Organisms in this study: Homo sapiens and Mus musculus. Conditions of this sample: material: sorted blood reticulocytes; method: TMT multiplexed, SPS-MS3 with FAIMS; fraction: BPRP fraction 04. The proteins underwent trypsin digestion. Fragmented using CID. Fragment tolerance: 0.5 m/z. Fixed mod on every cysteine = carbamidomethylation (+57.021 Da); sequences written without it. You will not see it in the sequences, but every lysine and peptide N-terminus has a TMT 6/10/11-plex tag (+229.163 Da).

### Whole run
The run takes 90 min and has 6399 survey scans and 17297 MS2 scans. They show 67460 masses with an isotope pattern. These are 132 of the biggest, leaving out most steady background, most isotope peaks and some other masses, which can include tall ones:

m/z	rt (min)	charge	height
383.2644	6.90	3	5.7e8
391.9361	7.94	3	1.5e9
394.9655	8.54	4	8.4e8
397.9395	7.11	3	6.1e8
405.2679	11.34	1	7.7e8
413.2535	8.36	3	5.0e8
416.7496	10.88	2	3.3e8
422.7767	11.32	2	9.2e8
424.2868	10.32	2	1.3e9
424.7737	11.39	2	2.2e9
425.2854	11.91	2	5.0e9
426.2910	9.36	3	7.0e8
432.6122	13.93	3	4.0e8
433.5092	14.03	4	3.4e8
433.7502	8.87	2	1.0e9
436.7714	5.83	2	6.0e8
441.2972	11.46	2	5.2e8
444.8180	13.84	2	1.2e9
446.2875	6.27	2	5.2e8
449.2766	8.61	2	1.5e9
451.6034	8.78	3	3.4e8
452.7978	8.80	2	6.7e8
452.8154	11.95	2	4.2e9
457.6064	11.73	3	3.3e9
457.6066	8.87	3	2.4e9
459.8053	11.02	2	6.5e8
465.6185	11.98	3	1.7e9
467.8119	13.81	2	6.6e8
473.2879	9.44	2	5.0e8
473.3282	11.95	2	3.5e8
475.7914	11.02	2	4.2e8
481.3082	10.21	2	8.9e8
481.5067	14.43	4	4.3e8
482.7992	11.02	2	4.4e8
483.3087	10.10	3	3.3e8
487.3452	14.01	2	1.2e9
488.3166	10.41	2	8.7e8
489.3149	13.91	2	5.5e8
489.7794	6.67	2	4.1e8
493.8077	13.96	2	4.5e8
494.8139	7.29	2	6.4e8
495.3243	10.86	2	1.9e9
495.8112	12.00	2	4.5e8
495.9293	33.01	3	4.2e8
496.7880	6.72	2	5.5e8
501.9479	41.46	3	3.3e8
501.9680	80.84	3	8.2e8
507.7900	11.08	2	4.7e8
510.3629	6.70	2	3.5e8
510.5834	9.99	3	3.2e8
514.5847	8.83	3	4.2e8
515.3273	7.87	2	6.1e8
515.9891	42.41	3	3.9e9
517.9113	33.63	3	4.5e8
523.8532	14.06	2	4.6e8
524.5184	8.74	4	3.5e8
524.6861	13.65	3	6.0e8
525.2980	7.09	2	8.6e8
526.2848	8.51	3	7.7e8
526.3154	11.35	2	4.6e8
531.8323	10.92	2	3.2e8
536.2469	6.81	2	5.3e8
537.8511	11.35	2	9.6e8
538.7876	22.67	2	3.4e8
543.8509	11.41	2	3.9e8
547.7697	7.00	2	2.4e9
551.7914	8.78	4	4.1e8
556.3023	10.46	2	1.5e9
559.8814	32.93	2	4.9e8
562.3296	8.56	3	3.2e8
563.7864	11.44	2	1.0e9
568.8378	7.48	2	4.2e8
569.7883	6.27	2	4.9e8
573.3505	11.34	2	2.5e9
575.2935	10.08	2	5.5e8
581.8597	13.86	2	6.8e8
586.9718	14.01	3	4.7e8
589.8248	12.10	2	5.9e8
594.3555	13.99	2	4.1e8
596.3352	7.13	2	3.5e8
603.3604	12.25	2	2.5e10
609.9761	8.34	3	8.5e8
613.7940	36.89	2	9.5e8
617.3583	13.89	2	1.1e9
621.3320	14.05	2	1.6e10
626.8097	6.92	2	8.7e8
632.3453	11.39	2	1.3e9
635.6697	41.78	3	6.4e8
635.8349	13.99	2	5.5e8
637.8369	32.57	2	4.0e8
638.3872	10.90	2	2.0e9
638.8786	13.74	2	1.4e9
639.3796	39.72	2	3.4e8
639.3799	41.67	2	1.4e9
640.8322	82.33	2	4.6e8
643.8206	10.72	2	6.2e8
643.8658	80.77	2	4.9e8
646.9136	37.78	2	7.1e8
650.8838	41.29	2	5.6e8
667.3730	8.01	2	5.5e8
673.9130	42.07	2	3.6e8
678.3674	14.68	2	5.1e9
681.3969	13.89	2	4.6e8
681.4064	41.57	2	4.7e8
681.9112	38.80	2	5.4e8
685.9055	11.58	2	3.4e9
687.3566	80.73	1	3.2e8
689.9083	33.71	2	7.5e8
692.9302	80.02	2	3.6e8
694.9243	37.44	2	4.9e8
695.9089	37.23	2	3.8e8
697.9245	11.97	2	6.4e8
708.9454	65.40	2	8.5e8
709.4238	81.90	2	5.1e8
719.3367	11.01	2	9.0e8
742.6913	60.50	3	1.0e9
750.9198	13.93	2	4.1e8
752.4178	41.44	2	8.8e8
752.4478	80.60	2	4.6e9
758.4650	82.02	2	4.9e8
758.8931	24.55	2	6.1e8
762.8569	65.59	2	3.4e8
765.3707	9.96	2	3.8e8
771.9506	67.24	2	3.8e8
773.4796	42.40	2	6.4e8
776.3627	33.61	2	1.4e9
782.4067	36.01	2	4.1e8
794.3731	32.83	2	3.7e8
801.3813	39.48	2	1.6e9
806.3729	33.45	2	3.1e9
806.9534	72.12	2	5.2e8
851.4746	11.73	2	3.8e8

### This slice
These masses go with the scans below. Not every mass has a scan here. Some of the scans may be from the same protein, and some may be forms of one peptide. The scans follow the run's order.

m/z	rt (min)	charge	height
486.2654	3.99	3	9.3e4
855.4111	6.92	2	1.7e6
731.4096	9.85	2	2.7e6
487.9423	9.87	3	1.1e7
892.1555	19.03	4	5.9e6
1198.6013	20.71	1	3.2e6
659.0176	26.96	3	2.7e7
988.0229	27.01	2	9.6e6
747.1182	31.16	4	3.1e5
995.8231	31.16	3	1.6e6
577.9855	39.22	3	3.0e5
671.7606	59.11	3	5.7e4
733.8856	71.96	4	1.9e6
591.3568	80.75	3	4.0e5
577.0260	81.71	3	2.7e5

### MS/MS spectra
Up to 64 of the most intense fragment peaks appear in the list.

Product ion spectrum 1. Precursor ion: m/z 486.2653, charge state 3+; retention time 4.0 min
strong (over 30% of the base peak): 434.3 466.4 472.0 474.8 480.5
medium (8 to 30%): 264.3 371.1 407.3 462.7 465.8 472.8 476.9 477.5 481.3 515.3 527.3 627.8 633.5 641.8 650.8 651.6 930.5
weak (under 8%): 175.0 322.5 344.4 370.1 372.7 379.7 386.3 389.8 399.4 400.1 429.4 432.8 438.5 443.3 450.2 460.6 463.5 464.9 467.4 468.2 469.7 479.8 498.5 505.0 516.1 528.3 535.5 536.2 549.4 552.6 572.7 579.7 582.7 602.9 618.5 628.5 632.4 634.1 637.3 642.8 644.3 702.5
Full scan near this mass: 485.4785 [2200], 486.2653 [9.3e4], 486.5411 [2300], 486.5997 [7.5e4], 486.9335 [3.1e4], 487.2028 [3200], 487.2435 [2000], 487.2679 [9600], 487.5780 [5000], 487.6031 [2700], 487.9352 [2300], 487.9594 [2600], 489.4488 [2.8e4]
Top hit: REEGNDRPVR
Chance of being right: 0.98
From: Protein PRRC2C (Prrc2c, Q3TLH4)
Ions assigned:
y4^2: 264.3
y3: 371.1
b1: 386.3
y7^2: 407.3
y8-H2O^2: 462.7
b6^2: 465.8
y8^2: 472.0
p-H2O^3: 480.5
b2: 515.3
y4: 527.3
y4+i: 528.3
b9^2: 641.8
b3: 644.3
b6: 930.5

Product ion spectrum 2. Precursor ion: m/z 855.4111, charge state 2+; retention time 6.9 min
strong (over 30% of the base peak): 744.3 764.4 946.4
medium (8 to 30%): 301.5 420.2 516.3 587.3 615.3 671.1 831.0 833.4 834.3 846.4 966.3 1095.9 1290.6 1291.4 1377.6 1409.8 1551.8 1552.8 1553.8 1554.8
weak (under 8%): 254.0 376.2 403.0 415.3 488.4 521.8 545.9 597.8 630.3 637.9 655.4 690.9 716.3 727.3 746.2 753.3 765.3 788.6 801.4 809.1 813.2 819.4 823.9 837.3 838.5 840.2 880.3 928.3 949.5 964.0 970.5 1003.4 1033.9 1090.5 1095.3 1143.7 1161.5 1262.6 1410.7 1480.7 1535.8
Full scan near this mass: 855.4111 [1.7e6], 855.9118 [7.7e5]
Top hit: AGGTVESDGSAESTGR
Chance of being right: 0.99
From: Trinucleotide repeat-containing gene 6A protein (Tnrc6a, Q3UHK8)
Ions assigned:
b1: 301.5
b3: 415.3
y4: 420.2
a4: 488.4
b4: 516.3
a5: 587.3
y12^2: 597.8
b5: 615.3
b6: 744.3
y8: 764.4
y8+i: 765.3
p-H2O^2: 846.4
b8-H2O: 928.3
b8: 946.4
y10-NH3: 949.5
y10: 966.3
b9: 1003.4
b10: 1090.5
b11-H2O: 1143.7
b11: 1161.5
a12: 1262.6
b12: 1290.6
b13: 1377.6
y15: 1409.8
y15+i: 1410.7
b15: 1535.8

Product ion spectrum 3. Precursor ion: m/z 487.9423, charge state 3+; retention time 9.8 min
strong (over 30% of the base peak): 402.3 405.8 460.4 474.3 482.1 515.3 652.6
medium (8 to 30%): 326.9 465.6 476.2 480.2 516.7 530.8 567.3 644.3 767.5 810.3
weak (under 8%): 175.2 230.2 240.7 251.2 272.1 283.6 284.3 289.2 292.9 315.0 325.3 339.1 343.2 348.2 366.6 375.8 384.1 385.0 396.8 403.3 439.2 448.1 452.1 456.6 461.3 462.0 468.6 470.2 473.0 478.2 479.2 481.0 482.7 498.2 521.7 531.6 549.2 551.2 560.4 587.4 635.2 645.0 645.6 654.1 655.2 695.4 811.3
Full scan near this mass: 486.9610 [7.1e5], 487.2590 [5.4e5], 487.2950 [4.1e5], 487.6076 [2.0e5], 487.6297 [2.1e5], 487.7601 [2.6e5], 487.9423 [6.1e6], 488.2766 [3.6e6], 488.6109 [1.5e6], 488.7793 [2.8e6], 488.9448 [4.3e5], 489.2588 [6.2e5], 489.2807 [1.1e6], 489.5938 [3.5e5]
Top hit: LHSQDHILNR
Chance of being right: 0.99
From: Protein SLFN14 (Slfn14, V9GXG1)
Ions assigned:
y1: 175.2
y2: 289.2
y5^2: 326.9
b1: 343.2
y3: 402.3
y3+i: 403.3
b5^2: 405.8
b6-H2O^2 or b6-NH3^2: 465.6
b6^2: 474.3
b2: 480.2
b2+i: 481.0
p-H2O^3: 482.1
y4: 515.3
b7^2: 530.8
y9^2: 560.4
b3: 567.3
b9^2: 644.3
y5: 652.6
b4: 695.4
y6: 767.5
b5: 810.3
b5+i: 811.3

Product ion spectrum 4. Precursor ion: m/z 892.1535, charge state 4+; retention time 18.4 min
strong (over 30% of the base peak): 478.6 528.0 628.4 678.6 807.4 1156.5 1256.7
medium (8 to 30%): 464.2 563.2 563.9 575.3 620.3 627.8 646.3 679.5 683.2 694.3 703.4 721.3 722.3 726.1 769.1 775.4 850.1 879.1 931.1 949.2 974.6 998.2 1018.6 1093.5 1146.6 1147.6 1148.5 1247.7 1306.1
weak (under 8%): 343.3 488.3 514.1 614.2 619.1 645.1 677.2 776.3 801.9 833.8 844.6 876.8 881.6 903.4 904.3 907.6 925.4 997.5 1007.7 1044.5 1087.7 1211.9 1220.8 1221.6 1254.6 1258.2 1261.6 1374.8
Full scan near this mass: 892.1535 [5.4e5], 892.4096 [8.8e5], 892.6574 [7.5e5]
Top hit: TAMSTPHVAEPAENEHDEQDEN(deam)GAEASAELR
Chance of being right: 0.75
Lower-ranked matches: TAMSTPHVAEPAEN(deam)EHDEQDENGAEASAELR [0.20]
These differ only in where the modification sits.
From: Moesin (Msn, P26041)
Ions assigned for the first candidate:
b7^2: 478.6
y4: 488.3
b8^2: 528.0
b9^2: 563.2
y5: 575.3
b4: 620.3
b10^2: 627.8
y6: 646.3
b17^3: 683.2
b5-H2O: 703.4
b5: 721.3
b5+i: 722.3
b18^3: 726.1
y7: 775.4
y7+i: 776.3
b20^3: 807.4
b21^3: 850.1
y9: 903.4
b24^3: 931.1
y26^3: 949.2
y10: 1018.6
b29^3: 1093.5
y11: 1147.6
y11+i: 1148.5
y21^2: 1156.5
y23-H2O^2: 1247.7
b10: 1254.6
y23^2: 1256.7
y24^2: 1306.1
y25^2: 1374.8

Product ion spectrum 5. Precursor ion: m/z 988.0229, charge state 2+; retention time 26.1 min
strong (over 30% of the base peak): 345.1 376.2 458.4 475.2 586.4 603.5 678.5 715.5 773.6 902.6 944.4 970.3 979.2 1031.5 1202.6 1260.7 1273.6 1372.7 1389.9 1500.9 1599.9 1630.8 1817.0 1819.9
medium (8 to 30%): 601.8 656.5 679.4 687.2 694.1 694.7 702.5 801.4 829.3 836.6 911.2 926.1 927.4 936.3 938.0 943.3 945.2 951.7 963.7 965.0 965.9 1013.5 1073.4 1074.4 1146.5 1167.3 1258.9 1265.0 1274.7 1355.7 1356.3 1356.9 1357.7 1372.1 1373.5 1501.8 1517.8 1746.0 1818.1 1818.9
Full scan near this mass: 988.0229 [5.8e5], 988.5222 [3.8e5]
Top hit: DIQENDEEAVQVK
Chance of being right: 0.99
From: 26S proteasome non-ATPase regulatory subunit 11 (Psmd11, Q8BG32)
Ions assigned:
b1: 345.1
y1: 376.2
b2: 458.4
y2: 475.2
b3: 586.4
y3: 603.5
y4: 702.5
b4: 715.5
y5: 773.6
a5: 801.4
b5: 829.3
y6: 902.6
b6-NH3: 927.4
b6: 944.4
p-H2O^2: 979.2
y7-H2O: 1013.5
y7: 1031.5
b7: 1073.4
b7+i: 1074.4
y8: 1146.5
b8: 1202.6
y9: 1260.7
b9: 1273.6
b9+i: 1274.7
b10-NH3: 1355.7
b10: 1372.7
y10: 1389.9
b11: 1500.9
b11+i: 1501.8
y11: 1517.8
b12: 1599.9
y12: 1630.8

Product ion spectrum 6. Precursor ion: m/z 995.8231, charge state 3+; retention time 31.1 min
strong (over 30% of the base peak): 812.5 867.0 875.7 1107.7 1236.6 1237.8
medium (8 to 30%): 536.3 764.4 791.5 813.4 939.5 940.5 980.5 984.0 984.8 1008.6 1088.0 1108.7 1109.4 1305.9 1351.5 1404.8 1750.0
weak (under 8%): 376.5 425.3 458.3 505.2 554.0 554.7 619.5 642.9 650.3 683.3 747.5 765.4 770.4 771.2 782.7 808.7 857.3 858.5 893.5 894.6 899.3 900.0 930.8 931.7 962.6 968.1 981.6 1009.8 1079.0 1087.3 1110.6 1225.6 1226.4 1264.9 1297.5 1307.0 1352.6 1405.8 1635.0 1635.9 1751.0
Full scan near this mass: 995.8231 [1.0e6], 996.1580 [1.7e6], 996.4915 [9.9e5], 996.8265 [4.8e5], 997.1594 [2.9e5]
Top hit: VEPQEPVVEPATENQESENNCK
Chance of being right: 0.99
From: Protein PRRC2C (Prrc2c, Q3TLH4)
Ions assigned:
y1: 376.5
b2: 458.3
y2: 536.3
y3: 650.3
b4: 683.3
y4: 764.4
y4+i: 765.4
y11^2: 791.5
b5: 812.5
b5+i: 813.4
y13^2: 875.7
y5: 893.5
y5+i: 894.6
y6-H2O: 962.6
y6: 980.5
y6+i: 981.6
b7: 1008.6
b7+i: 1009.8
y17^2: 1088.0
b8: 1107.7
b8+i: 1108.7
y7: 1109.4
y7+i: 1110.6
b20^2: 1225.6
b9: 1236.6
b9+i: 1237.8
y20^2: 1264.9
b21^2: 1305.9
y9: 1351.5
y9+i: 1352.6
b11: 1404.8
b11+i: 1405.8
b13: 1635.0
y13: 1750.0
y13+i: 1751.0

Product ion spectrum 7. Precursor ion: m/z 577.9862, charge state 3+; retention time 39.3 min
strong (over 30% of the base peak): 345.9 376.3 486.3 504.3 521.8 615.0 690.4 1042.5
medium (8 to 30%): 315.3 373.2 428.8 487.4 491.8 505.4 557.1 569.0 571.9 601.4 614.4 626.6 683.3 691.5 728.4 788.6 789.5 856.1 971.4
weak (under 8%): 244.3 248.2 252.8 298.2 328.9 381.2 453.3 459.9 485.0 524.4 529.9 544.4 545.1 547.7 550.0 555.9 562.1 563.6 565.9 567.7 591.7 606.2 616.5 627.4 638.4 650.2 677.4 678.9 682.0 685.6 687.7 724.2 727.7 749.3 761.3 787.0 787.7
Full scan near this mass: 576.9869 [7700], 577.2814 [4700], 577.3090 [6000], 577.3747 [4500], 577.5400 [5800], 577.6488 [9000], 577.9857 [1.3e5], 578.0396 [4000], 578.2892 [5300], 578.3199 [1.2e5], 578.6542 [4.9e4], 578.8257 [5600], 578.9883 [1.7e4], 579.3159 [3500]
Top hit: GEQALQDAWQK
Chance of being right: 0.99
From: Keratin, type II cytoskeletal 1b (KRT77, Q7Z794, Homo sapiens) (or a close relative), a common contaminant
Ions assigned:
y3^2: 345.9
y1: 376.3
y4^2: 381.2
b6^2: 428.8
b7^2 or y2-H2O: 486.3
y2: 504.3
y2+i: 505.4
b8^2: 521.8
b3: 544.4
p-H2O^3: 571.9
b9^2: 615.0
b10^2: 678.9
y3: 690.4
y3+i: 691.5
b5: 728.4
b7: 971.4
b8: 1042.5

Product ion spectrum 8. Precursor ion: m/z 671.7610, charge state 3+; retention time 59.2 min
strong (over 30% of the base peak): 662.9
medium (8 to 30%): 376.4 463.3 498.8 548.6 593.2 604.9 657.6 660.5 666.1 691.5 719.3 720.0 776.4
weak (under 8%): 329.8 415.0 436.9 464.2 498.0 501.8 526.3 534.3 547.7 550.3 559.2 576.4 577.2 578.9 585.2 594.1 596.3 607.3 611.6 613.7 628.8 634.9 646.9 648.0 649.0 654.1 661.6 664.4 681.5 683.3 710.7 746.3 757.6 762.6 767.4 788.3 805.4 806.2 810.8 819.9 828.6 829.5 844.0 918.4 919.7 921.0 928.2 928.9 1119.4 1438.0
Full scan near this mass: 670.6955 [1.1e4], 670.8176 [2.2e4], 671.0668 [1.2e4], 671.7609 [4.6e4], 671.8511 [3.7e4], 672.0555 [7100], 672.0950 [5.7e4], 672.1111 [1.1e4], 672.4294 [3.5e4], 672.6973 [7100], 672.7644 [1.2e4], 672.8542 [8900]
Top hit: KVAAPAVLNDISK
Chance of being right: 0.99
From: Protein PRRC2C (Prrc2c, Q3TLH4)
Ions assigned:
y1: 376.4
b4^2: 415.0
y2: 463.3
y2+i: 464.2
b6^2: 498.8
b7^2: 548.6
y3: 576.4
y3+i: 577.2
y9^2: 593.2
b8^2: 604.9
y11^2: 664.4
p-H2O^3: 666.1
y4: 691.5
b10^2: 719.3
b3: 757.6
b11^2: 776.4
y5: 805.4
b4: 828.6
b4+i: 829.5
y6: 918.4

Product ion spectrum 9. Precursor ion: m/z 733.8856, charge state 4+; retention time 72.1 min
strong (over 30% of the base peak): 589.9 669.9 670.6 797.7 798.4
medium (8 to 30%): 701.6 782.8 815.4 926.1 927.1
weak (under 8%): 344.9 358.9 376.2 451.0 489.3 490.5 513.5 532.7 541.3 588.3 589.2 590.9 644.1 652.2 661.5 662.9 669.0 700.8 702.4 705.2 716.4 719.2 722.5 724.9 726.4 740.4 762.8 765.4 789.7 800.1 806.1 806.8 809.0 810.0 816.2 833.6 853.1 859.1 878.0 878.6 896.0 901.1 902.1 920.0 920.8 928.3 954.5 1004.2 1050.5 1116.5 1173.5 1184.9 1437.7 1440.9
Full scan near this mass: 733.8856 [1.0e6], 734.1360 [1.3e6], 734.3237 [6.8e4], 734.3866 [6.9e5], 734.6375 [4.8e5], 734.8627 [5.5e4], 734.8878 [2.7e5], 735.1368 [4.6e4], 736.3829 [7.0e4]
Top hit: not identified

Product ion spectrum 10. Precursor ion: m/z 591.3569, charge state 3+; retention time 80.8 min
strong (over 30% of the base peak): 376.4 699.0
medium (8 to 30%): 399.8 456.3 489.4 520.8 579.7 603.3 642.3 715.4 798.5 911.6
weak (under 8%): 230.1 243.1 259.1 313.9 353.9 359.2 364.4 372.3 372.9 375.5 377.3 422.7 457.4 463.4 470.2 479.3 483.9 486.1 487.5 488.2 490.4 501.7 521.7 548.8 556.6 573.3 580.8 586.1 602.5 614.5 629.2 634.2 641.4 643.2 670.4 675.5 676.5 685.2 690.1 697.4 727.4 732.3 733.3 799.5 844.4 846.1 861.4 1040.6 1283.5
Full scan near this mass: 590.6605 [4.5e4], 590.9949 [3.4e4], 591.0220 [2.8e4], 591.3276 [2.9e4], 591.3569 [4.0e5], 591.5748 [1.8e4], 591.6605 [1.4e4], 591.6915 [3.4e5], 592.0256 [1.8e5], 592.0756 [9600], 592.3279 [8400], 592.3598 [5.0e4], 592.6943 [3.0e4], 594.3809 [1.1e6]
Top hit: EAALLALEENIK
Chance of being right: 0.99
From: ATPase family gene 2 protein homolog A (Afg2a, Q3UMC0)
Ions assigned:
y1: 376.4
y1+i: 377.3
b6^2: 399.8
b7^2: 456.3
y2: 489.4
y2+i: 490.4
b8^2: 520.8
y8^2: 579.7
y3: 603.3
b4: 614.5
b10^2: 642.3
b11^2: 699.0
y4-NH3: 715.4
b5: 727.4
b6: 798.5
b6+i: 799.5
y5-NH3: 844.4
y5: 861.4
b7: 911.6
b8: 1040.6

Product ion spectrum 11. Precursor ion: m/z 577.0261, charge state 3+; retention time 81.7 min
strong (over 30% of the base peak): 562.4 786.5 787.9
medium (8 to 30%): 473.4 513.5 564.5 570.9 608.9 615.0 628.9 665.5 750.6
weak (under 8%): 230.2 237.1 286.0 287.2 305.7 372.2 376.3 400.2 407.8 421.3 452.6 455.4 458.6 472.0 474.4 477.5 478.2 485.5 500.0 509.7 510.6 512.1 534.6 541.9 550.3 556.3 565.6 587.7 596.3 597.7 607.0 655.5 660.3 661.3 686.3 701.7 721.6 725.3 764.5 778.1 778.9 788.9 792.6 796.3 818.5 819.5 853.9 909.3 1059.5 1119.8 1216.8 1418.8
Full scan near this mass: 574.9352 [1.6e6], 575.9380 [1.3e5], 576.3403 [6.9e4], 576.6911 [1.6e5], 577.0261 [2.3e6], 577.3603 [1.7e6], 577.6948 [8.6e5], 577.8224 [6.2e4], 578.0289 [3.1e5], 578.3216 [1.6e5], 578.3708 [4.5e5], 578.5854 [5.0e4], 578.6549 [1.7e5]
Top hit: GIIPPILAETPK plus a sodium ion in place of a proton (+21.982 Da), site not determined
Chance of being right: 0.45
Lower-ranked matches: GILPPILAETPK, carrying a sodium ion in place of a proton (+21.982 Da) at an undetermined site [0.45]
These differ only by I and L, which have the same mass.
From: Mitochondrial 2-oxodicarboxylate carrier (Slc25a21, Q8BZ09)
Ions assigned for the first candidate:
b1: 287.2
y1: 376.3
b2: 400.2
y2: 473.4
y2+i: 474.4
a3: 485.5
b3: 513.5
y3-H2O: 556.3
y9^2: 608.9
b10^2: 628.9
y10^2: 665.5
y8: 1119.8
y9: 1216.8

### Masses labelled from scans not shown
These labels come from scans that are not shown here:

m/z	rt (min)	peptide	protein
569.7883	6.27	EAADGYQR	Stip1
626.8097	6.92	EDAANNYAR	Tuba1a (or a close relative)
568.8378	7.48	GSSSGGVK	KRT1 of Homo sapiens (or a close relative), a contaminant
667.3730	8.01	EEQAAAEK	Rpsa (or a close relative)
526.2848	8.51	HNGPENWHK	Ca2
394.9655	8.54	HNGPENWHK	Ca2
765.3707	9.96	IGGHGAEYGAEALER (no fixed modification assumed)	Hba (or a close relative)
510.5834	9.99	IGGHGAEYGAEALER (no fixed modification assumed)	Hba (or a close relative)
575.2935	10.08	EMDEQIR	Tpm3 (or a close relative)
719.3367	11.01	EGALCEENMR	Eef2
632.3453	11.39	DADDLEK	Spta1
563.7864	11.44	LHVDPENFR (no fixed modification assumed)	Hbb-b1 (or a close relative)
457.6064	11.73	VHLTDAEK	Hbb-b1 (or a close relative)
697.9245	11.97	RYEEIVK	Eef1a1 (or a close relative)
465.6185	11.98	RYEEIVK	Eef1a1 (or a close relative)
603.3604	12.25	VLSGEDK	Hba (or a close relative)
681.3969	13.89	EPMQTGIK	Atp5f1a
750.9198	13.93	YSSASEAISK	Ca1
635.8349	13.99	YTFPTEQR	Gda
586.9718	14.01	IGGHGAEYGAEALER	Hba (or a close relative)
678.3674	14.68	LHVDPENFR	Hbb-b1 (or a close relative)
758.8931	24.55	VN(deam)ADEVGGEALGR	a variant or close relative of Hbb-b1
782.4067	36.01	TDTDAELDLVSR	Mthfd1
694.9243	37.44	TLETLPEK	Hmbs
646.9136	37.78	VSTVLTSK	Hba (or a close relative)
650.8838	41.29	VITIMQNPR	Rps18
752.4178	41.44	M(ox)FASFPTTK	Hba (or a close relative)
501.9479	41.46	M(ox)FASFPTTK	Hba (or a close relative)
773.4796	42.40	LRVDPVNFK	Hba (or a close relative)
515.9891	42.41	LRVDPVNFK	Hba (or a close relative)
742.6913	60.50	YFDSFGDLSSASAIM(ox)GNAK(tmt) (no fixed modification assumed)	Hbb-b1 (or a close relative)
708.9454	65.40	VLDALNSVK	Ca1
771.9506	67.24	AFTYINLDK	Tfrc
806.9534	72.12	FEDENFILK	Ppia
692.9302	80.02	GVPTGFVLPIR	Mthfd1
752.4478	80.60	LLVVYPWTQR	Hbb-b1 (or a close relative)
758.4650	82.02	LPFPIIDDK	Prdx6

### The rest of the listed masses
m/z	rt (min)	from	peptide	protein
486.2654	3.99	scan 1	REEGNDRPVR	Prrc2c
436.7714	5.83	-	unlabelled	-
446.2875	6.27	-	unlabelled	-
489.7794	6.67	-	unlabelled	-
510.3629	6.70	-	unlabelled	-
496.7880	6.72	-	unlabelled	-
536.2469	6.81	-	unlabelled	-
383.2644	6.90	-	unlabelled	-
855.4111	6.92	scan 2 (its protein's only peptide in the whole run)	AGGTVESDGSAESTGR	Tnrc6a (rests on one peptide)
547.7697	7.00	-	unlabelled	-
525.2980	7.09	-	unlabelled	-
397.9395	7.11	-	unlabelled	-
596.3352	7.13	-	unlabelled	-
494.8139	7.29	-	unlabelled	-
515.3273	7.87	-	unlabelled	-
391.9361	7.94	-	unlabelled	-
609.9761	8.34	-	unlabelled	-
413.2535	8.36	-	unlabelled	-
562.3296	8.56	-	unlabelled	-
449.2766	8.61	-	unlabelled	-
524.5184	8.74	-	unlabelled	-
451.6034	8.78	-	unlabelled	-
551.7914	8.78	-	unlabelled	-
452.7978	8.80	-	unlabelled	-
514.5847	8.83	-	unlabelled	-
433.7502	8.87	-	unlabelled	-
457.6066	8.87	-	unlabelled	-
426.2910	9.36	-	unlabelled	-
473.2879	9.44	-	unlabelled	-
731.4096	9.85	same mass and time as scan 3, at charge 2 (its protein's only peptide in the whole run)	LHSQDHILNR	Slfn14 (rests on one peptide)
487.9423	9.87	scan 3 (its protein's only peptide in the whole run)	LHSQDHILNR	Slfn14 (rests on one peptide)
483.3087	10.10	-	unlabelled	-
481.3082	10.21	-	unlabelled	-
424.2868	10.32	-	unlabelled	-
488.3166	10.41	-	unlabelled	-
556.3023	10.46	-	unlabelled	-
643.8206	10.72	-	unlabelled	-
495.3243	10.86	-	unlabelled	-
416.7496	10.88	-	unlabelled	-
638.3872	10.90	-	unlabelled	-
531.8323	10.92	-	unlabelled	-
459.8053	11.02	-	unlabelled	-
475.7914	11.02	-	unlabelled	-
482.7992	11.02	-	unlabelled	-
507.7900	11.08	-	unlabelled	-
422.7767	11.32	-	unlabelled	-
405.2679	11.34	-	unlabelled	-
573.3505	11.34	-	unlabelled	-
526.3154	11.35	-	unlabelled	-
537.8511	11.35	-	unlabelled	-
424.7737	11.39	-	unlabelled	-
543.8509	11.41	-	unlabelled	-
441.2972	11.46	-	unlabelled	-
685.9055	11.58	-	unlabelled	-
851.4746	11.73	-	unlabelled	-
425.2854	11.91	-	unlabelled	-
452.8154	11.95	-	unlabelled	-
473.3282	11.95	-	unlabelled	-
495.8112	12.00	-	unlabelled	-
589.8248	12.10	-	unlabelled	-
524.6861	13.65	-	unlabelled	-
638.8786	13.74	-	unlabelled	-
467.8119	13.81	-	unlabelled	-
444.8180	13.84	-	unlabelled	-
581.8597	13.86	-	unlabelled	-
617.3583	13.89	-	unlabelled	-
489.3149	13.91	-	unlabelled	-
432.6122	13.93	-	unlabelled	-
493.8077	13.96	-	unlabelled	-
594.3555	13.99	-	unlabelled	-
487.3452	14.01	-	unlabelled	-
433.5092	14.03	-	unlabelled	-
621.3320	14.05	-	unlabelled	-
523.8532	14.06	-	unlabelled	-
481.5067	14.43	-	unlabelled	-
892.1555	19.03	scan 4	TAMSTPHVAEPAENEHDEQDEN(deam)GAEASAELR (site uncertain)	Msn
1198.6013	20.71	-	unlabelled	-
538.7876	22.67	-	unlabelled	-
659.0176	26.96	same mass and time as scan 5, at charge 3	DIQENDEEAVQVK	Psmd11
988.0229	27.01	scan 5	DIQENDEEAVQVK	Psmd11
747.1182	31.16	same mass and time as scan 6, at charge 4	VEPQEPVVEPATENQESENNCK	Prrc2c
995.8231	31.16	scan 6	VEPQEPVVEPATENQESENNCK	Prrc2c
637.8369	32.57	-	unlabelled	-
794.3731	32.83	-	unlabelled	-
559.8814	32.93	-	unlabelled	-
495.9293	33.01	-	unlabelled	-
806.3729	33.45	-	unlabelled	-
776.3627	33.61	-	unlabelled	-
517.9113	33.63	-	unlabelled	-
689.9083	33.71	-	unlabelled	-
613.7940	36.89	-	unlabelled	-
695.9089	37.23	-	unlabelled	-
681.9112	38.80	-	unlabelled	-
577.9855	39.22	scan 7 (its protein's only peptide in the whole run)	GEQALQDAWQK	KRT77 of Homo sapiens (or a close relative), a contaminant (rests on one peptide)
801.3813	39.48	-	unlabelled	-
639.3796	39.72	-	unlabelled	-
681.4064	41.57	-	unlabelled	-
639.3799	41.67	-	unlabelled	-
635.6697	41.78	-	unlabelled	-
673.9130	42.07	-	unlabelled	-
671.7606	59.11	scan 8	KVAAPAVLNDISK	Prrc2c
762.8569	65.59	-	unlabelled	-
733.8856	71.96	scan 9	unlabelled	-
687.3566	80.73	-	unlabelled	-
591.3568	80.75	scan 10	EAALLALEENIK	Afg2a
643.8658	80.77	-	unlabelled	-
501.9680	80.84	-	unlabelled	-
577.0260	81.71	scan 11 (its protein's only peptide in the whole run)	GIIPPILAETPK plus a sodium ion in place of a proton (+21.982 Da), site not determined (I or L uncertain)	Slc25a21 (rests on one peptide)
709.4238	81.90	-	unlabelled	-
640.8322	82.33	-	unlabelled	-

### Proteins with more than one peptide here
- Scans 1, 6 and 8: 3 peptides of Protein PRRC2C (Prrc2c, Q3TLH4). These scans cover residues 577-598, 977-986 and 1947-1959 of its 2846 residues.